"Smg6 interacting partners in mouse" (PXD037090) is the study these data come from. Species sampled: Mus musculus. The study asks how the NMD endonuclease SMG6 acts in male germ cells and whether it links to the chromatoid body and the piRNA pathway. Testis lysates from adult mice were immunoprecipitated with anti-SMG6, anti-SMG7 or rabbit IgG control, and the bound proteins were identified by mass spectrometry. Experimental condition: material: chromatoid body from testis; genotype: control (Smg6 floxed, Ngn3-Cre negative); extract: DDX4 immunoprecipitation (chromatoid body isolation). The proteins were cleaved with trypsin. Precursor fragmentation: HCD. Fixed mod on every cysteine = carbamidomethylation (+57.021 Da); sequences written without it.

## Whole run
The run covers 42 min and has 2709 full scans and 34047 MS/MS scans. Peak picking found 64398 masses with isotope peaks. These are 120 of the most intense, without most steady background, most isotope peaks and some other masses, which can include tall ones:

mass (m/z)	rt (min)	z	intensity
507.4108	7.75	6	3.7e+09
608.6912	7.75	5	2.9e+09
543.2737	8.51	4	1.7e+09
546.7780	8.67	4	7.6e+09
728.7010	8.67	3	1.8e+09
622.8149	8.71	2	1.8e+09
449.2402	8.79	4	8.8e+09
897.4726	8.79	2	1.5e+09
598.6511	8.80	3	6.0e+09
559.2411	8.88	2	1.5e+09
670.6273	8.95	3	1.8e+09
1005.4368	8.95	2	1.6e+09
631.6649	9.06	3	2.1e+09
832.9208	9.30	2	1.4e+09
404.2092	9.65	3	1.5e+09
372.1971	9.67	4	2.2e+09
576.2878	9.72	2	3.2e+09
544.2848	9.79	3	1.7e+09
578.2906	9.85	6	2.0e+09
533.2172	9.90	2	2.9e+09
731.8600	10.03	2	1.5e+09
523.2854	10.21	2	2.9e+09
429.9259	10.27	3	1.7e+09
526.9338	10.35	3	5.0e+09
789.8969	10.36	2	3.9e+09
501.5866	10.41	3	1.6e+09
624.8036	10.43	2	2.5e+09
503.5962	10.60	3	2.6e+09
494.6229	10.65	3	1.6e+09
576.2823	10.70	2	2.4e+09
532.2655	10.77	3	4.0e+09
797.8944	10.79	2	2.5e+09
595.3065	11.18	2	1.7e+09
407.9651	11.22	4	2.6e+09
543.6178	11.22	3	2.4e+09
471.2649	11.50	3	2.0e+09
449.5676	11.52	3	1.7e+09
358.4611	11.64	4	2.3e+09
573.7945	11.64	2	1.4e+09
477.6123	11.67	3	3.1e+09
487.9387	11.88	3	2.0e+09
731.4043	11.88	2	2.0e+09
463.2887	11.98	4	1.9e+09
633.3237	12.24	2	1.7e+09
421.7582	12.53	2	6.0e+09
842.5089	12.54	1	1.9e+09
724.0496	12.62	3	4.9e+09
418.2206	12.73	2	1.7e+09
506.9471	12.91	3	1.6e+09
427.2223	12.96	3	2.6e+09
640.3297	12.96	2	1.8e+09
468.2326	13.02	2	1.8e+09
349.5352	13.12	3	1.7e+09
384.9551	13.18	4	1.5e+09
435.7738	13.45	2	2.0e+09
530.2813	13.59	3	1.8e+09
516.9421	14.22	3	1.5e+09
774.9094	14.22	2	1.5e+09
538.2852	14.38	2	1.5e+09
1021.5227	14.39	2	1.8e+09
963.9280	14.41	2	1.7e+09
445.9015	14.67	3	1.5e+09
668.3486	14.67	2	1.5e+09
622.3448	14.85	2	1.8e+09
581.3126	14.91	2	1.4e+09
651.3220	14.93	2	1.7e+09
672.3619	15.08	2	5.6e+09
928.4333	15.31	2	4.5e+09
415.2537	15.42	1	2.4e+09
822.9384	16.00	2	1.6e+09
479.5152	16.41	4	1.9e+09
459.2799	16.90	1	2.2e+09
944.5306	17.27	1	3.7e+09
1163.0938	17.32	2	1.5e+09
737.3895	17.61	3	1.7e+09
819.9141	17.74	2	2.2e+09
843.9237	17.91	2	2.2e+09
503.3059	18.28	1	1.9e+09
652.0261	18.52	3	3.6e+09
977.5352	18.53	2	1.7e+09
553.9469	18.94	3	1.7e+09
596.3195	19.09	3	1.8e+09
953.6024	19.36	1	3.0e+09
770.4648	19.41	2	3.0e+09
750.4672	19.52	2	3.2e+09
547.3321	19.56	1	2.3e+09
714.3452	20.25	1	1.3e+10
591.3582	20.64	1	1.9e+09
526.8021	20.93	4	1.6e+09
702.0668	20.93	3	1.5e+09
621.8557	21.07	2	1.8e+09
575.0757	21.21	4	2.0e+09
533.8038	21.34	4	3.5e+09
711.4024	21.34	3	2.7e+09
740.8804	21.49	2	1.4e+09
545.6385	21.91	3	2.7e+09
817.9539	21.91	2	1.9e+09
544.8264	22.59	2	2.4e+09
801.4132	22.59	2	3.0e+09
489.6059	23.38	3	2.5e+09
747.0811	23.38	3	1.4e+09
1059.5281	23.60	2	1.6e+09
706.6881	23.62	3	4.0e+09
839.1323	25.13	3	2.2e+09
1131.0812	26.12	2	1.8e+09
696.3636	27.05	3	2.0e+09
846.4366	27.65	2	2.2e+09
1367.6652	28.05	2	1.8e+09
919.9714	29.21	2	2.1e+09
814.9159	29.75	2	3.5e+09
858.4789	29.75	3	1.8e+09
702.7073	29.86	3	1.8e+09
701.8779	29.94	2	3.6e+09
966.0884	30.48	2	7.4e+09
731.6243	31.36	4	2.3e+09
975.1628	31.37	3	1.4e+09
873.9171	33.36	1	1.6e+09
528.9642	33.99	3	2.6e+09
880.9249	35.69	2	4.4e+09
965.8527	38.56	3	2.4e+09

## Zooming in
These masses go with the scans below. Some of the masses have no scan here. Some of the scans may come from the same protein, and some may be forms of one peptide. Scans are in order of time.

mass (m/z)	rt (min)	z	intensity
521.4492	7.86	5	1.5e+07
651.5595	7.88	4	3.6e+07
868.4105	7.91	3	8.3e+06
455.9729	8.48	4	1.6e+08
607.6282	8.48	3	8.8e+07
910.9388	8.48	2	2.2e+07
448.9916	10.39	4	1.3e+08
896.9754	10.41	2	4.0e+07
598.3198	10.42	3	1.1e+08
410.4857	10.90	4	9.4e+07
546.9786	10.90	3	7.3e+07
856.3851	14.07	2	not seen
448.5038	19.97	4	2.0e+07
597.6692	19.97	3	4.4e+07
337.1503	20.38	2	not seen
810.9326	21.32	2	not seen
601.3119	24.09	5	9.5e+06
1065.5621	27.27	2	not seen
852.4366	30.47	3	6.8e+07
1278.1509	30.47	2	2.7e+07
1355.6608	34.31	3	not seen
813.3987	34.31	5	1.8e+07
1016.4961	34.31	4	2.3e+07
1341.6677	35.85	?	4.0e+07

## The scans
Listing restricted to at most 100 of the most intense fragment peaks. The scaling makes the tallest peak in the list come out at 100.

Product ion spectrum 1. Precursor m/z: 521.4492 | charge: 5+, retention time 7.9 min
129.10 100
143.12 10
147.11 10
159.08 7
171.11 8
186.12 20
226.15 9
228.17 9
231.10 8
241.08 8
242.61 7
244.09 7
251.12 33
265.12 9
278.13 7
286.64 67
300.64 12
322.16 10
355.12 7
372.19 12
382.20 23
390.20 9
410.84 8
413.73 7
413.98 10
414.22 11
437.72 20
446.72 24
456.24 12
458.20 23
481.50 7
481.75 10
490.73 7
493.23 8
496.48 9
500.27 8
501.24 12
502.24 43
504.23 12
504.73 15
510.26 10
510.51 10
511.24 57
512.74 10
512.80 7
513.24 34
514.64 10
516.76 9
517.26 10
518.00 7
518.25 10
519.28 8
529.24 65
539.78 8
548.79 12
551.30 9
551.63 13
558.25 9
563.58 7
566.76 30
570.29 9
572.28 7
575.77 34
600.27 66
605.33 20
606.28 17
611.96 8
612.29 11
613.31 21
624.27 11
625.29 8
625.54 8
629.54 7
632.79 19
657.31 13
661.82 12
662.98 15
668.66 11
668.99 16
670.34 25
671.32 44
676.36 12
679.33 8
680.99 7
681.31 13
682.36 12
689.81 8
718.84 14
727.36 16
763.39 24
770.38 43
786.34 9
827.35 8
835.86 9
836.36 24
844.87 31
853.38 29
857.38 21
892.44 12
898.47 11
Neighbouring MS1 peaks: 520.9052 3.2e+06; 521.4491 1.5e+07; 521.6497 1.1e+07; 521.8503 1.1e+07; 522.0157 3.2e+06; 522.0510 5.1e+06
Assignments: 147.11 y1 | 390.20 y3 | 605.33 y5 | 676.36 y6 | 763.39 y7 | 382.20 y7++ | 892.44 y8 | 446.72 y8++ | 511.24 y9++ | 575.77 y10++ | 632.79 y11++ | 689.81 y12++ | 853.38 y15++ | 611.96 y16+++ | 668.66 y18+++ | 458.20 b4 | 529.24 b5 | 265.12 b5++ | 600.27 b6 | 300.64 b6++ | 671.32 b7 | 770.38 b8 | 898.47 b9 | 548.79 b11++ | 613.31 b12++ | 670.34 b13++ | 727.36 b14++ | 129.10 y1-H2O | 372.19 y3-H2O | 437.72 y8-H2O++ | 502.24 y9-H2O++ | 566.76 y10-H2O++ | 624.27 y11-NH3++ | 844.87 y15-NH3++ | 539.78 b11-H2O++ | 661.82 b13-NH3++ | 718.84 b14-NH3++ | 159.08 a2 | 501.24 a5 | 572.28 a6 | 143.12 int AV-CO | 171.11 int AV | 226.15 int KP | 228.17 int VK | 231.10 int TE | 244.09 int EN | 456.24 int KPTE | 612.29 y16+++ isotope | 668.99 y18+++ isotope
Proposed sequence: ADRDAAAVKPTENNEEESASKQDK (firm)
From: Eukaryotic translation initiation factor 5B (Eif5b, Q05D44)

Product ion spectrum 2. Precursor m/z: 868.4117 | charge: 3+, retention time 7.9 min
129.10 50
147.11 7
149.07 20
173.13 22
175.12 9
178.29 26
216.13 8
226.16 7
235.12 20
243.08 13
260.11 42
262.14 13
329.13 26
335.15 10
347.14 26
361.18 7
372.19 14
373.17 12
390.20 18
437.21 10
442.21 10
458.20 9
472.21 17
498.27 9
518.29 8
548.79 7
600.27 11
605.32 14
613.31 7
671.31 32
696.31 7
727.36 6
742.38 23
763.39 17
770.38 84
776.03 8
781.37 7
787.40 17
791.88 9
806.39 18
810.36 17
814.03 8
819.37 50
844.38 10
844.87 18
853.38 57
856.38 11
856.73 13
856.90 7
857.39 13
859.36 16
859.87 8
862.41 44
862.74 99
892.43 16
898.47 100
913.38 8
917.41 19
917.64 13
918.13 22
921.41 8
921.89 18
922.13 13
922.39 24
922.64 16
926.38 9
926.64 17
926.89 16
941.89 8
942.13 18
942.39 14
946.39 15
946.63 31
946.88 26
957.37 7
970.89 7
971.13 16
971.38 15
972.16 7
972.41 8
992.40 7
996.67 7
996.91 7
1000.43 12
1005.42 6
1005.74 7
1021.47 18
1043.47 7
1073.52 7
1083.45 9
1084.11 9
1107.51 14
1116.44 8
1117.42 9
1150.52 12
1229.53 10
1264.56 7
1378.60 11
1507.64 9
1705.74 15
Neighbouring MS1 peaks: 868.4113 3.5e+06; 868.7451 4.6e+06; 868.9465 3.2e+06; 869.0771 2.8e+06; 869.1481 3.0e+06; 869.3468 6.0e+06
The same neutral mass as scan 1, at another charge and at about the same time. Recurring here: scan 1's b12++, b14++, y1, y3, y5, y7, y8 and y15++.
Assignments: 147.11 y1 | 262.14 y2 | 390.20 y3 | 518.29 y4 | 605.32 y5 | 763.39 y7 | 892.43 y8 | 1021.47 y9 | 1150.52 y10 | 1264.56 y11 | 1378.60 y12 | 1507.64 y13 | 1705.74 y15 | 853.38 y15++ | 917.41 y16++ | 1073.52 y20++ | 806.39 y22+++ | 458.20 b4 | 600.27 b6 | 671.31 b7 | 770.38 b8 | 898.47 b9 | 498.27 b10++ | 548.79 b11++ | 613.31 b12++ | 727.36 b14++ | 791.88 b15++ | 856.38 b16++ | 1043.47 b20++ | 1107.51 b21++ | 129.10 y1-H2O | 372.19 y3-H2O | 373.17 y3-NH3 | 844.38 y15-H2O++ | 844.87 y15-NH3++ | 742.38 a8 | 862.41 parent-H2O+++ | 862.74 parent-NH3+++ | 216.13 int SK | 226.16 int KP
Proposed sequence: ADRDAAAVKPTENNEEESASKQDK (firm)
From: Eukaryotic translation initiation factor 5B (Eif5b, Q05D44)

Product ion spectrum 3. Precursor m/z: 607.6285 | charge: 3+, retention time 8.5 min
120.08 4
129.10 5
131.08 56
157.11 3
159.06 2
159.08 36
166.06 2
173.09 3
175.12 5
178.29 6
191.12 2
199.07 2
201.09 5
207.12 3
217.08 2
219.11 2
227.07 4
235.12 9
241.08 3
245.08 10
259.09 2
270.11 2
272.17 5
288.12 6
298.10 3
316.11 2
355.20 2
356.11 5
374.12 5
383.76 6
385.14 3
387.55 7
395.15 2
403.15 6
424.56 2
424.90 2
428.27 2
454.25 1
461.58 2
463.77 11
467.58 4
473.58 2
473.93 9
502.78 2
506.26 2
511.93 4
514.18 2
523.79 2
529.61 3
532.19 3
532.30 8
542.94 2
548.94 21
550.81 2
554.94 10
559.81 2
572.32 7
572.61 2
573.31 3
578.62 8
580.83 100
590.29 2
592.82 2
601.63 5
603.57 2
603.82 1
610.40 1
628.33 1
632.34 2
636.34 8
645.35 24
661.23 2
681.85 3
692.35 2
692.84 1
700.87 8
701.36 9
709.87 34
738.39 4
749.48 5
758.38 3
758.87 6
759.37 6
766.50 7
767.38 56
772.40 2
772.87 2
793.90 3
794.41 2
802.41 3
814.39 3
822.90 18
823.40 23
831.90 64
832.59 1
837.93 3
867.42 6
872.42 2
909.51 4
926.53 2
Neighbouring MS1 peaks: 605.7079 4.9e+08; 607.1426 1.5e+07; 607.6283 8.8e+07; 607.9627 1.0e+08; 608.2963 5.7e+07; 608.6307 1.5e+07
Assignments: 175.12 y1 | 272.17 y2 | 428.27 y3 | 766.50 y6 | 383.76 y6++ | 926.53 y7 | 463.77 y7++ | 532.30 y8++ | 580.83 y9++ | 645.35 y10++ | 709.87 y11++ | 767.38 y12++ | 511.93 y12+++ | 831.90 y13++ | 554.94 y13+++ | 867.42 y14++ | 578.62 y14+++ | 159.08 b2 | 288.12 b3 | 403.15 b4 | 532.19 b5 | 661.23 b6 | 157.11 y1-H2O | 749.48 y6-NH3 | 909.51 y7-NH3 | 523.79 y8-NH3++ | 572.32 y9-NH3++ | 636.34 y10-H2O++ | 700.87 y11-H2O++ | 701.36 y11-NH3++ | 758.38 y12-H2O++ | 758.87 y12-NH3++ | 822.90 y13-H2O++ | 823.40 y13-NH3++ | 270.11 b3-H2O | 385.14 b4-H2O | 514.18 b5-H2O | 131.08 a2 | 601.63 parent-H2O+++ | 173.09 int AE-CO | 201.09 int AE | 207.12 int PH-CO | 217.08 int ED-CO | 227.07 int ED-H2O | 235.12 int PH | 241.08 int EE-H2O | 245.08 int ED | 259.09 int EE | 316.11 int AED | 356.11 int EDE-H2O | 374.12 int EDE | 395.15 int PHC | 759.37 y12-NH3++ isotope
Proposed sequence: SAEDEEPHCPLKRPR (firm)
From: HDGF like 1 (Hdgfl1, Q2VPR5)

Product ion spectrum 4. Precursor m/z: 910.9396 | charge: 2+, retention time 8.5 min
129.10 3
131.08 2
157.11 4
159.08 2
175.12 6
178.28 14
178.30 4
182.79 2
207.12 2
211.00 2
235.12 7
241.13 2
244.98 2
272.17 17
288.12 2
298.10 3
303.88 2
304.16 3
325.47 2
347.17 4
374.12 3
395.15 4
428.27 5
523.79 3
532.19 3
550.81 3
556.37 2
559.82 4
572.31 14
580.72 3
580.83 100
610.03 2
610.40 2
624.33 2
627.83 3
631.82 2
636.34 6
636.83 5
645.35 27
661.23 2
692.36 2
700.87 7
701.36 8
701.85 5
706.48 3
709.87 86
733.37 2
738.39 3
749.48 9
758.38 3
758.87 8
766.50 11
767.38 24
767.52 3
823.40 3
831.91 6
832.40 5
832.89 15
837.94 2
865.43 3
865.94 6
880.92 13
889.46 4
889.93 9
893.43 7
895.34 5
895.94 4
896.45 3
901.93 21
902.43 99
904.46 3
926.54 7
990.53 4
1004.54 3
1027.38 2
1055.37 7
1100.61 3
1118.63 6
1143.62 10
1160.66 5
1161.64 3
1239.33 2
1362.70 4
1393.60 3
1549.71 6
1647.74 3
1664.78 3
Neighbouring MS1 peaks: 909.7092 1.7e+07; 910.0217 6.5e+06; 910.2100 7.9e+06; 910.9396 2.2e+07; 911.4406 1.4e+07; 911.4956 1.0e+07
The same neutral mass as scan 3, in a different charge state and at about the same time. Shared peaks include scan 3's y3, y6, y7, y9++, y10++, y11++, y12++ and y13++.
Assignments: 175.12 y1 | 272.17 y2 | 428.27 y3 | 556.37 y4 | 766.50 y6 | 926.54 y7 | 1160.66 y9 | 580.83 y9++ | 645.35 y10++ | 709.87 y11++ | 767.38 y12++ | 831.91 y13++ | 159.08 b2 | 288.12 b3 | 532.19 b5 | 661.23 b6 | 895.34 b8 | 1055.37 b9 | 1393.60 b12 | 1549.71 b13 | 157.11 y1-H2O | 749.48 y6-NH3 | 523.79 y8-NH3++ | 1143.62 y9-NH3 | 572.31 y9-NH3++ | 636.34 y10-H2O++ | 636.83 y10-NH3++ | 700.87 y11-H2O++ | 701.36 y11-NH3++ | 758.38 y12-H2O++ | 758.87 y12-NH3++ | 823.40 y13-NH3++ | 131.08 a2 | 1027.38 a9 | 901.93 parent-H2O++ | 902.43 parent-NH3++ | 207.12 int PH-CO | 235.12 int PH | 298.10 int HC | 374.12 int EDE | 395.15 int PHC
Proposed sequence: SAEDEEPHCPLKRPR (firm)
From: HDGF like 1 (Hdgfl1, Q2VPR5)

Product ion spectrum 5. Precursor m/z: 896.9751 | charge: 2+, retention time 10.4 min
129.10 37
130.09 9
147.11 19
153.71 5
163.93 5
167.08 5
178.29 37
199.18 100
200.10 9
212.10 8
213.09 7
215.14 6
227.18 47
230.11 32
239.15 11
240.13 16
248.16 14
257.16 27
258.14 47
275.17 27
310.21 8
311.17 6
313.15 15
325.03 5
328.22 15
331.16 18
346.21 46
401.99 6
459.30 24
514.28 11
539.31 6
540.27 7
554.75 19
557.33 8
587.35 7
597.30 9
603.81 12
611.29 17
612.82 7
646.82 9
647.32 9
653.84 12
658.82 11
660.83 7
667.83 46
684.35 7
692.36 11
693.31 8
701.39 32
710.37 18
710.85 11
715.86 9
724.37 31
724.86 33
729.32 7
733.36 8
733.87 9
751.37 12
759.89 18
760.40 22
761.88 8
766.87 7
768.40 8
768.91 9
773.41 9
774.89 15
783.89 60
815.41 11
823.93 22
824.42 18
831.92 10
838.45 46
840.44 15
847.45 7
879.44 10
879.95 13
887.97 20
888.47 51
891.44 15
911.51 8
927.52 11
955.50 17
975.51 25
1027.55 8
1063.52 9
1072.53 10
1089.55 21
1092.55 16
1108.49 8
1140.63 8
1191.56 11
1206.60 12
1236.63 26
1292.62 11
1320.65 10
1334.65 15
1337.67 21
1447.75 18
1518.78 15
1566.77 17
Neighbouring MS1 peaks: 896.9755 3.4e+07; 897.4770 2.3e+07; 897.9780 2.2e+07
Assignments: 147.11 y1 | 275.17 y2 | 346.21 y3 | 459.30 y4 | 587.35 y5 | 701.39 y6 | 838.45 y7 | 975.51 y8 | 1089.55 y9 | 1236.63 y10 | 1337.67 y11 | 733.36 y12++ | 1566.77 y13 | 783.89 y13++ | 840.44 y14++ | 227.18 b2 | 328.22 b3 | 557.33 b5 | 955.50 b8 | 1092.55 b9 | 1206.60 b10 | 603.81 b10++ | 1334.65 b11 | 667.83 b11++ | 1447.75 b12 | 724.37 b12++ | 1518.78 b13 | 759.89 b13++ | 823.93 b14++ | 129.10 y1-H2O | 130.09 y1-NH3 | 257.16 y2-H2O | 258.14 y2-NH3 | 1072.53 y9-NH3 | 1320.65 y11-NH3 | 660.83 y11-NH3++ | 724.86 y12-NH3++ | 774.89 y13-H2O++ | 831.92 y14-NH3++ | 310.21 b3-H2O | 539.31 b5-H2O | 658.82 b11-H2O++ | 715.86 b12-NH3++ | 751.37 b13-NH3++ | 815.41 b14-NH3++ | 199.18 a2 | 887.97 parent-H2O++ | 888.47 parent-NH3++ | 200.10 int AQ | 212.10 int TQ-H2O | 215.14 int IT | 230.11 int TQ | 313.15 int TQT-H2O | 331.16 int TQT | 760.40 b13++ isotope
Proposed sequence: LITQTFNHHNQLAQK (firm)
From: Nuclear migration protein nudC (Nudc, O35685)

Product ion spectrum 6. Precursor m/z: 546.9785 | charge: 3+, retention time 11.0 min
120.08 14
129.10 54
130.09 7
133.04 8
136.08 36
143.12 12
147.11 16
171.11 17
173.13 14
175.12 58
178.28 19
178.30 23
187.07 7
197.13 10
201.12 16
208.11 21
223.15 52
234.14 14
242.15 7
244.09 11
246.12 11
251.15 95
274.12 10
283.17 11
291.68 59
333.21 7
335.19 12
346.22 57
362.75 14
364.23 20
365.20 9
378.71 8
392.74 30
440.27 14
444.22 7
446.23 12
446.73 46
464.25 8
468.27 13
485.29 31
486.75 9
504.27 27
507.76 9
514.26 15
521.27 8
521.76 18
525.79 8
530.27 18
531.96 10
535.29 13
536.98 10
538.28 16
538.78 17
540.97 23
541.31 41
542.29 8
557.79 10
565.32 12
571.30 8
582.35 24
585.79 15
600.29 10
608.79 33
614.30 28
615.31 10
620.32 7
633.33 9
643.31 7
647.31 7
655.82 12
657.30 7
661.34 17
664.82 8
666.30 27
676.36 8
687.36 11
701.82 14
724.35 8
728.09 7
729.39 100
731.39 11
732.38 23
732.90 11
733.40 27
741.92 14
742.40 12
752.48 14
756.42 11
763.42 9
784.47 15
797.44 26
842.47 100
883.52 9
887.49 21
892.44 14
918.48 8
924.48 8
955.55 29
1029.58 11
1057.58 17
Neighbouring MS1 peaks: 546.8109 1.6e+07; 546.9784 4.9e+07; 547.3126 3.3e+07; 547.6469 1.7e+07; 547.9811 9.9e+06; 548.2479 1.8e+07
Assignments: 175.12 y1 | 485.29 y4 | 582.35 y5 | 291.68 y5++ | 335.19 y6++ | 756.42 y7 | 378.71 y7++ | 444.22 y8++ | 557.79 y11++ | 763.42 y15++ | 171.11 b2 | 242.15 b3 | 752.48 b8 | 883.52 b9 | 1057.58 b11 | 732.90 b15++ | 468.27 y4-NH3 | 565.32 y5-NH3 | 283.17 y5-NH3++ | 143.12 a2 | 1029.58 a11 | 540.97 parent-H2O+++ | 541.31 parent-NH3+++
Proposed sequence: LGAVR[+28.0313]GGLMSSPPGRR (good)
From: Thioredoxin reductase 3 (Txnrd3, Q99MD6)

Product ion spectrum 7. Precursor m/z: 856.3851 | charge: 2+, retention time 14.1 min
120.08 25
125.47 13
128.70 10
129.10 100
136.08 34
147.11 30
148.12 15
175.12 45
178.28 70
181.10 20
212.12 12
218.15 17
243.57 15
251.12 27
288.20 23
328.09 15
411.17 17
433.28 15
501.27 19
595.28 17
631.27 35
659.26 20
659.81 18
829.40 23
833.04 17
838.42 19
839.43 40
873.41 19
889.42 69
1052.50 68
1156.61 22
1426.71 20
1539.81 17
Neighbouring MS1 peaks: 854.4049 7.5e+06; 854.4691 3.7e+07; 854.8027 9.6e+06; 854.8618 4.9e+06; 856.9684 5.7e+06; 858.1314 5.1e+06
Assignments: 147.11 y1 | 218.15 y2 | 433.28 y4 | 1052.50 y9 | 595.28 y10++ | 659.26 b5 | 129.10 y1-H2O | 251.12 a2 | 631.27 a5 | 120.08 immonium F
Proposed sequence: FMDQHPEMDFSKAK via the M+1 peak (good)
From: Nuclear migration protein nudC (Nudc, O35685)

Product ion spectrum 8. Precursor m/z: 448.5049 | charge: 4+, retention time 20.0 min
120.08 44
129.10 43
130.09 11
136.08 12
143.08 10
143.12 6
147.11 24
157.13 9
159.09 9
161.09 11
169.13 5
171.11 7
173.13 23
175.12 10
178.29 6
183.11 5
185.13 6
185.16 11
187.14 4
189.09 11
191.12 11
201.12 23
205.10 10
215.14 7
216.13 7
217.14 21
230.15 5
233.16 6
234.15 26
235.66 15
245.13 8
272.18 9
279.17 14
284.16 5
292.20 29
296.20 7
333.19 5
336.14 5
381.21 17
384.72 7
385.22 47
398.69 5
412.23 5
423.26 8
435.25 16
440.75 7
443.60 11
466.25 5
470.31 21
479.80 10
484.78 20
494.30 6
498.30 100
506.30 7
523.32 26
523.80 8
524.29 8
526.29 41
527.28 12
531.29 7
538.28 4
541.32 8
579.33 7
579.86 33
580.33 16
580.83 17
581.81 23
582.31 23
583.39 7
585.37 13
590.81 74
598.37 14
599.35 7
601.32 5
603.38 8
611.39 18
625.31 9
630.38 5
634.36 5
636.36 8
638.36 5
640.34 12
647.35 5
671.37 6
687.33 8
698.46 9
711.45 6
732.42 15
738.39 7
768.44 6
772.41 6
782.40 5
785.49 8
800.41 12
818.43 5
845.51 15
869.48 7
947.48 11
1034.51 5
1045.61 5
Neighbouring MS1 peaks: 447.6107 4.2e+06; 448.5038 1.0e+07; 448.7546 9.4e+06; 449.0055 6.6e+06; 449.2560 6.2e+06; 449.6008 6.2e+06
Assignments: 147.11 y1 | 234.15 y2 | 381.21 y3 | 494.30 y4 | 440.75 y7++ | 526.29 y9++ | 590.81 y10++ | 647.35 y11++ | 385.22 b3 | 498.30 b4 | 611.39 b5 | 129.10 y1-H2O | 130.09 y1-NH3 | 216.13 y2-H2O | 581.81 y10-H2O++ | 470.31 a4 | 583.39 a5 | 120.08 immonium F | 582.31 y10-H2O++ isotope
Proposed sequence: LRDLIEGNRVMIFSK (firm)
From: Thioredoxin reductase 3 (Txnrd3, Q99MD6)

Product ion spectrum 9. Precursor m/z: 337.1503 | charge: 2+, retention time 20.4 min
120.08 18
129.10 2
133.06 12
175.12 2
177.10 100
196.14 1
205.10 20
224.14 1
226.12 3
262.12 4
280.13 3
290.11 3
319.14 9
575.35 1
Assignments: no assignments
Proposed sequence: none found

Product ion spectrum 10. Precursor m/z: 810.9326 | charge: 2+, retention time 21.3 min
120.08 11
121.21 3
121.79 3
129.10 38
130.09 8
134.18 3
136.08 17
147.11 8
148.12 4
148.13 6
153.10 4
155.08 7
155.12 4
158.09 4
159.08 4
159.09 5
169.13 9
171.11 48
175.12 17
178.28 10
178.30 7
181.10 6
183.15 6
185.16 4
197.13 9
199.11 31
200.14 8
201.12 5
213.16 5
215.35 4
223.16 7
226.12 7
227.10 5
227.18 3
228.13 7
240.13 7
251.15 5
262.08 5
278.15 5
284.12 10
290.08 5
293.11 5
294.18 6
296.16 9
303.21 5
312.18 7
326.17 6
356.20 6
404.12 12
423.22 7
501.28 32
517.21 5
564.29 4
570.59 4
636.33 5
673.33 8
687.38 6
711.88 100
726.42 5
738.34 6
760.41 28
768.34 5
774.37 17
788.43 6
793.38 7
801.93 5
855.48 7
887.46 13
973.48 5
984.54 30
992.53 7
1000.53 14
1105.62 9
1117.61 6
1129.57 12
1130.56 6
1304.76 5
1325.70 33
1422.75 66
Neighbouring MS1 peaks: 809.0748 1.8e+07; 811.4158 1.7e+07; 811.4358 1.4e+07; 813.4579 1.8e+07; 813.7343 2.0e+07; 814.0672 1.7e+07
Assignments: 175.12 y1 | 501.28 y5 | 673.33 y7 | 774.37 y8 | 887.46 y9 | 1000.53 y10 | 1129.57 y11 | 1325.70 y13 | 1422.75 y14 | 711.88 y14++ | 760.41 y15++ | 199.11 b2 | 296.16 b3 | 158.09 y1-NH3 | 356.20 y3-NH3 | 181.10 b2-H2O | 278.15 b3-H2O | 171.11 a2 | 801.93 parent-H2O++ | 159.08 int TG | 169.13 int PV-CO | 197.13 int PV | 226.12 int GAP | 227.18 int LL | 294.18 int PPV | 326.17 int PVE | 423.22 int PPVE
Proposed sequence: TPPPVELLTGDGAPTR (firm)
From: PHD finger protein 1 (Phf1, A0A494B9I3)

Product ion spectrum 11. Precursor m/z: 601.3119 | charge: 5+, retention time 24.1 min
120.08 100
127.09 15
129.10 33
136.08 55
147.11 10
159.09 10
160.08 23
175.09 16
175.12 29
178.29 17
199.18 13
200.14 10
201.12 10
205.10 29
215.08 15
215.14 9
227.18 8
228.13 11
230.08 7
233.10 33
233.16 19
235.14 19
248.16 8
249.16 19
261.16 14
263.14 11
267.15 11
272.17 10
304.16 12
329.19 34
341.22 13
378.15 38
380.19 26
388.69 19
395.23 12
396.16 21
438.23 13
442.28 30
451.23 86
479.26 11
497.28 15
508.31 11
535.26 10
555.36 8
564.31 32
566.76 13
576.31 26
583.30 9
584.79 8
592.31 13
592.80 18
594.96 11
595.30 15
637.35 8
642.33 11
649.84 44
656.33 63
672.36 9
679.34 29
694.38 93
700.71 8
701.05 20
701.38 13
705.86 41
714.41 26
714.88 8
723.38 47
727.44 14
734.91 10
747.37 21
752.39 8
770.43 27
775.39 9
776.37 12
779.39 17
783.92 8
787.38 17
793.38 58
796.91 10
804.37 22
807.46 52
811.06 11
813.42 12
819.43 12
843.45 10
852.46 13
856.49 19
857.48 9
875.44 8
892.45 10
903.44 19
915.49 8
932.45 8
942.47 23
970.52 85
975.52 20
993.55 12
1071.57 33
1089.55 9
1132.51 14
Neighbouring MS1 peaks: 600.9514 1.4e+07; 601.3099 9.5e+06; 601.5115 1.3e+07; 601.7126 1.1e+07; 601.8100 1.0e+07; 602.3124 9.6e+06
Assignments: 175.12 y1 | 272.17 y2 | 329.19 y3 | 442.28 y4 | 555.36 y5 | 727.44 y7 | 856.49 y8 | 993.55 y9 | 497.28 y9++ | 576.31 y11++ | 649.84 y12++ | 723.38 y13++ | 796.91 y14++ | 775.39 y20+++ | 380.19 b3 | 479.26 b4 | 679.34 b6 | 656.33 b11++ | 705.86 b12++ | 779.39 b13++ | 215.14 a2 | 120.08 immonium F | 136.08 immonium Y
Proposed sequence: IEHVAEANRYQVFFFGTHETALLGPR (firm)
From: HDGF like 1 (Hdgfl1, Q2VPR5)

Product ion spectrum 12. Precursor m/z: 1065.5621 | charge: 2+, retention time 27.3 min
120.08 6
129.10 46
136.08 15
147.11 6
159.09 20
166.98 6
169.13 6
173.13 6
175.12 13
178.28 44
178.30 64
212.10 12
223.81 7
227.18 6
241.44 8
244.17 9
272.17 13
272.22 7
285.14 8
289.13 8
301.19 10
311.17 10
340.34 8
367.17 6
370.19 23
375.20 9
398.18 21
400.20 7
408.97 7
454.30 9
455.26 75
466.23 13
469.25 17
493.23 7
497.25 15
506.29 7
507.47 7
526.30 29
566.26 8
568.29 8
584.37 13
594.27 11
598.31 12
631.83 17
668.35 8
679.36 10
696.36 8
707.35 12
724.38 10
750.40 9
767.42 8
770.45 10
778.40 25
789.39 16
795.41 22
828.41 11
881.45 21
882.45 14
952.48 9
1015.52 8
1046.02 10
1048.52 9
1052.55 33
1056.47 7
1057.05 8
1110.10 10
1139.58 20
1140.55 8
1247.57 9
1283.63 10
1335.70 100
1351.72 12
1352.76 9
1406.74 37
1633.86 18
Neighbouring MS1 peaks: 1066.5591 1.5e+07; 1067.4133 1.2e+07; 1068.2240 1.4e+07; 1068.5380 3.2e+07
Assignments: 147.11 y1 | 301.19 y3 | 455.26 y5 | 526.30 y6 | 1052.55 y11 | 1139.58 y12 | 1335.70 y14 | 668.35 y14++ | 1406.74 y15 | 1633.86 y17 | 212.10 b3 | 398.18 b4 | 497.25 b5 | 724.38 b7 | 795.41 b8 | 129.10 y1-H2O | 881.45 y9-NH3 | 594.27 b6-NH3 | 707.35 b7-NH3 | 778.40 b8-NH3 | 370.19 a4 | 469.25 a5 | 767.42 a8 | 1057.05 parent-NH3++ | 400.20 int WVN | 159.09 immonium W
Proposed sequence: GPGWVNLAPVSPGQLMAPGPGK (firm)
From: Septin-9 (Septin12, A0A2R8VJU7)

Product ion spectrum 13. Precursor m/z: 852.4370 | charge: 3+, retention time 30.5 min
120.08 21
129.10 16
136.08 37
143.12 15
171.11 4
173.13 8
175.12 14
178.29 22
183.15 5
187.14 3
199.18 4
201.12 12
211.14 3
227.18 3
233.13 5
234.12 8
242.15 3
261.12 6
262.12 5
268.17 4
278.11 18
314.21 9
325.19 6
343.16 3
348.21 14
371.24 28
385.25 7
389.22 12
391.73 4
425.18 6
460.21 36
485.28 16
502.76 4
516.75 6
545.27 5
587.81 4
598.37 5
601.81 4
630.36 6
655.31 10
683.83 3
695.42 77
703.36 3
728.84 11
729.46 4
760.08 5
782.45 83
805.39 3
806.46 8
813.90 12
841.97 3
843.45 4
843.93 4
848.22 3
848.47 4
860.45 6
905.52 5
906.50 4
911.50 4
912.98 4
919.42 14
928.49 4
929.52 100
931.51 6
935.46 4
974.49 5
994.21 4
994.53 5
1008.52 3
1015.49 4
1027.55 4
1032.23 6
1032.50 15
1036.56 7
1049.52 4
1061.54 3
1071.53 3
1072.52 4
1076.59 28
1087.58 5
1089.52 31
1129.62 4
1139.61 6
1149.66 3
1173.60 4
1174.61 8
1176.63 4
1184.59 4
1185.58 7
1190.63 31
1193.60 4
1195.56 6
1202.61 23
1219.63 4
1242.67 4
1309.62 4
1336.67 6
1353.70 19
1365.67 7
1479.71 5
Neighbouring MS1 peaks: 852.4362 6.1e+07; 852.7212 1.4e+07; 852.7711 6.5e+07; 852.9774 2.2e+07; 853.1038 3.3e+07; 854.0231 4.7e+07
Assignments: 175.12 y1 | 371.24 y3 | 485.28 y4 | 598.37 y5 | 695.42 y6 | 348.21 y6++ | 782.45 y7 | 391.73 y7++ | 929.52 y8 | 1076.59 y9 | 1190.63 y10 | 1353.70 y11 | 171.11 b2 | 268.17 b3 | 630.36 b6 | 860.45 b8 | 974.49 b9 | 1089.52 b10 | 545.27 b10++ | 1202.61 b11 | 601.81 b11++ | 1365.67 b12 | 1479.71 b13 | 813.90 b14++ | 1173.60 y10-NH3 | 1336.67 y11-NH3 | 1184.59 b11-H2O | 1185.58 b11-NH3 | 805.39 b14-NH3++ | 143.12 a2 | 1174.61 a11 | 183.15 int LP-CO | 211.14 int LP | 233.13 int PY-CO | 234.12 int NF-CO | 261.12 int PY | 262.12 int NF | 278.11 int YN | 325.19 int PLN | 343.16 int NDI | 389.22 int PYK | 425.18 int YNF | 120.08 immonium F | 136.08 immonium Y
Proposed sequence: GLPYKATENDIYNFFSPLNPVR (firm)
From: Heterogeneous nuclear ribonucleoprotein F (Hnrnpf, Q9Z2X1)

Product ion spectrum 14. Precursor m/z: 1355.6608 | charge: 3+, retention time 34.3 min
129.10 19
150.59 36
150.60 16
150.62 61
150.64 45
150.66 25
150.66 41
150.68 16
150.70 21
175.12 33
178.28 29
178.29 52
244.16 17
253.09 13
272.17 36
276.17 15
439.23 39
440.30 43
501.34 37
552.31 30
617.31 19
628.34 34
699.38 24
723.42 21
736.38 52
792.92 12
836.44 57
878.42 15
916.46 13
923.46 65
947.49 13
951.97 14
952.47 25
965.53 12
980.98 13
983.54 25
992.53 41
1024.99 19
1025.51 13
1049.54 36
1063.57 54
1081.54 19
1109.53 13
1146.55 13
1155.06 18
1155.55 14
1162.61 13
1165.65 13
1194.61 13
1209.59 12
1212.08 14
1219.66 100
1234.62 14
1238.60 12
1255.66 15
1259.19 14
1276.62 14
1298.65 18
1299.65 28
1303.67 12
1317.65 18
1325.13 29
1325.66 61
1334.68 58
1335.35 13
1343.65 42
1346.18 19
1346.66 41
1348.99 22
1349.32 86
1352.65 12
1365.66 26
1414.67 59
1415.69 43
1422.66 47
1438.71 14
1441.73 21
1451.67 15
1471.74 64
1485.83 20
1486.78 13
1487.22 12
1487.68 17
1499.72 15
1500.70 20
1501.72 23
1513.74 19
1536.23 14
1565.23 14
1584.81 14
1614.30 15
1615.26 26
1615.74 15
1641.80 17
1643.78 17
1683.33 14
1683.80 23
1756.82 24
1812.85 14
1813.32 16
Assignments: 175.12 y1 | 276.17 y2 | 439.23 y3 | 552.31 y4 | 699.38 y5 | 836.44 y6 | 992.53 y8 | 1063.57 y9 | 1219.66 y11 | 1334.68 y12 | 1471.74 y13 | 736.38 y13++ | 1584.81 y14 | 792.92 y14++ | 923.46 y16++ | 980.98 y17++ | 1325.13 y23++ | 440.30 b4 | 723.42 b6 | 1299.65 b11 | 1414.67 b12 | 1513.74 b13 | 1641.80 b14 | 878.42 b15++ | 951.97 b16++ | 1109.53 b19++ | 1422.66 b24++ | 1500.70 b26++ | 1536.23 b27++ | 1812.85 b32++ | 1317.65 y12-NH3 | 952.47 b8-H2O | 1348.99 parent-H2O+++ | 1349.32 parent-NH3+++ | 253.09 int HD
Proposed sequence: LRGLPWSCSIEDVQNFLSDCTIHDGVAGVHFIYTR via the M+2 peak (firm)
From: Heterogeneous nuclear ribonucleoprotein F (Hnrnpf, Q9Z2X1)

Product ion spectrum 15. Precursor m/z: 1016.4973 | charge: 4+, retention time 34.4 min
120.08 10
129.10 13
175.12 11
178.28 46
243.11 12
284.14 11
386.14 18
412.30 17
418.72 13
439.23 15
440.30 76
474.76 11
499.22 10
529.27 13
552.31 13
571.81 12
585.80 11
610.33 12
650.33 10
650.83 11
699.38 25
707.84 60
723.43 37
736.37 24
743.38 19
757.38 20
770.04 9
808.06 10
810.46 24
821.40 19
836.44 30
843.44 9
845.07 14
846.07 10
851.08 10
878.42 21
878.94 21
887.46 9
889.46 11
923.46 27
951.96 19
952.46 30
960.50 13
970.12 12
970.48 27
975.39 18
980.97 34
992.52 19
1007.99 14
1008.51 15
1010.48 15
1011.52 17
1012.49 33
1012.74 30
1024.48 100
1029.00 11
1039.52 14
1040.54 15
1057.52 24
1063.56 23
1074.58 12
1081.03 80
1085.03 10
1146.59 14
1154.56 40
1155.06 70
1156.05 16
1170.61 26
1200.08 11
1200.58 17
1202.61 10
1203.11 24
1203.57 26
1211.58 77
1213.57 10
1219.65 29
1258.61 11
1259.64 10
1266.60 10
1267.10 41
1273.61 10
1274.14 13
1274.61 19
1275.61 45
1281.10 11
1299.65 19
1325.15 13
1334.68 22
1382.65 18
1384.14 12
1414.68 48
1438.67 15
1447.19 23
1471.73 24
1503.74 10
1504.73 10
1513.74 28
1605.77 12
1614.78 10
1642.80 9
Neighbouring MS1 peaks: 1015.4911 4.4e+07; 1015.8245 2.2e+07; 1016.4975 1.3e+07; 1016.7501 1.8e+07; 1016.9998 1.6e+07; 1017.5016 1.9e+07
Assignments: 175.12 y1 | 439.23 y3 | 552.31 y4 | 699.38 y5 | 836.44 y6 | 418.72 y6++ | 992.52 y8 | 1063.56 y9 | 1219.65 y11 | 610.33 y11++ | 1334.68 y12 | 1471.73 y13 | 736.37 y13++ | 843.44 y15++ | 923.46 y16++ | 980.97 y17++ | 1024.48 y18++ | 1081.03 y19++ | 1154.56 y20++ | 770.04 y20+++ | 1211.58 y21++ | 808.06 y21+++ | 1275.61 y22++ | 1325.15 y23++ | 1382.65 y24++ | 1447.19 y25++ | 1503.74 y26++ | 440.30 b4 | 723.43 b6 | 810.46 b7 | 970.48 b8 | 1057.52 b9 | 529.27 b9++ | 1170.61 b10 | 585.80 b10++ | 1299.65 b11 | 650.33 b11++ | 1414.68 b12 | 707.84 b12++ | 1513.74 b13 | 757.38 b13++ | 821.40 b14++ | 878.42 b15++ | 951.96 b16++ | 1008.51 b17++ | 1266.60 y22-H2O++ | 1267.10 y22-NH3++ | 1438.67 y25-NH3++ | 1039.52 b9-H2O | 412.30 a4 | 243.11 int QN | 284.14 int PW | 120.08 immonium F | 650.83 b11++ isotope | 952.46 b16++ isotope | 1155.06 y20++ isotope
Proposed sequence: LRGLPWSCSIEDVQNFLSDCTIHDGVAGVHFIYTR (firm)
From: Heterogeneous nuclear ribonucleoprotein F (Hnrnpf, Q9Z2X1)

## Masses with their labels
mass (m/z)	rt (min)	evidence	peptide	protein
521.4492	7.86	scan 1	ADRDAAAVKPTENNEEESASKQDK	Eif5b
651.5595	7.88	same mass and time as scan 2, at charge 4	ADRDAAAVKPTENNEEESASKQDK	Eif5b
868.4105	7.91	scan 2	ADRDAAAVKPTENNEEESASKQDK	Eif5b
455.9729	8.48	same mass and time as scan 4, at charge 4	SAEDEEPHCPLKRPR	Hdgfl1
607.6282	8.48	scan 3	SAEDEEPHCPLKRPR	Hdgfl1
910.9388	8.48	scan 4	SAEDEEPHCPLKRPR	Hdgfl1
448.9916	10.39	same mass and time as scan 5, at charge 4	LITQTFNHHNQLAQK	Nudc
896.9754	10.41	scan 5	LITQTFNHHNQLAQK	Nudc
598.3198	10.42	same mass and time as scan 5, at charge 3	LITQTFNHHNQLAQK	Nudc
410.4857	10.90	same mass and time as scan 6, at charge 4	LGAVR[+28.0313]GGLMSSPPGRR	Txnrd3
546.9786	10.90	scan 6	LGAVR[+28.0313]GGLMSSPPGRR	Txnrd3
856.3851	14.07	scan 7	FMDQHPEMDFSKAK via the M+1 peak	Nudc
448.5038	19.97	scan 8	LRDLIEGNRVMIFSK	Txnrd3
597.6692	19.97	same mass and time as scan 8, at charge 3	LRDLIEGNRVMIFSK	Txnrd3
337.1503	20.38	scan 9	unassigned	-
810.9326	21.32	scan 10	TPPPVELLTGDGAPTR	Phf1
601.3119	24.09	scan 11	IEHVAEANRYQVFFFGTHETALLGPR	Hdgfl1
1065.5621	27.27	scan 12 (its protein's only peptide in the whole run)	GPGWVNLAPVSPGQLMAPGPGK	Septin12 (rests on one peptide)
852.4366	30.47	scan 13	GLPYKATENDIYNFFSPLNPVR	Hnrnpf
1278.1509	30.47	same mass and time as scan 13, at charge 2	GLPYKATENDIYNFFSPLNPVR	Hnrnpf
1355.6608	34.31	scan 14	LRGLPWSCSIEDVQNFLSDCTIHDGVAGVHFIYTR via the M+2 peak	Hnrnpf
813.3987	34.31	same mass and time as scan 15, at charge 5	LRGLPWSCSIEDVQNFLSDCTIHDGVAGVHFIYTR	Hnrnpf
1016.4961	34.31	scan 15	LRGLPWSCSIEDVQNFLSDCTIHDGVAGVHFIYTR	Hnrnpf
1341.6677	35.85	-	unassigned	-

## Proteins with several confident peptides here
- Scans 3, 4 and 11: 2 peptides of HDGF like 1 (Hdgfl1, Q2VPR5). These scans cover residues 29-54 and 213-227 of its 283 residues.
- Scans 5 and 7: 2 peptides of Nuclear migration protein nudC (Nudc, O35685). These scans cover residues 54-68 and 317-330 of its 332 residues.
- Scans 6 and 8: 2 peptides of Thioredoxin reductase 3 (Txnrd3, Q99MD6). These scans cover residues 30-45 and 68-82 of its 652 residues.
- Scans 13, 14 and 15: 2 peptides of Heterogeneous nuclear ribonucleoprotein F (Hnrnpf, Q9Z2X1). These scans cover residues 15-49 and 295-316 of its 415 residues.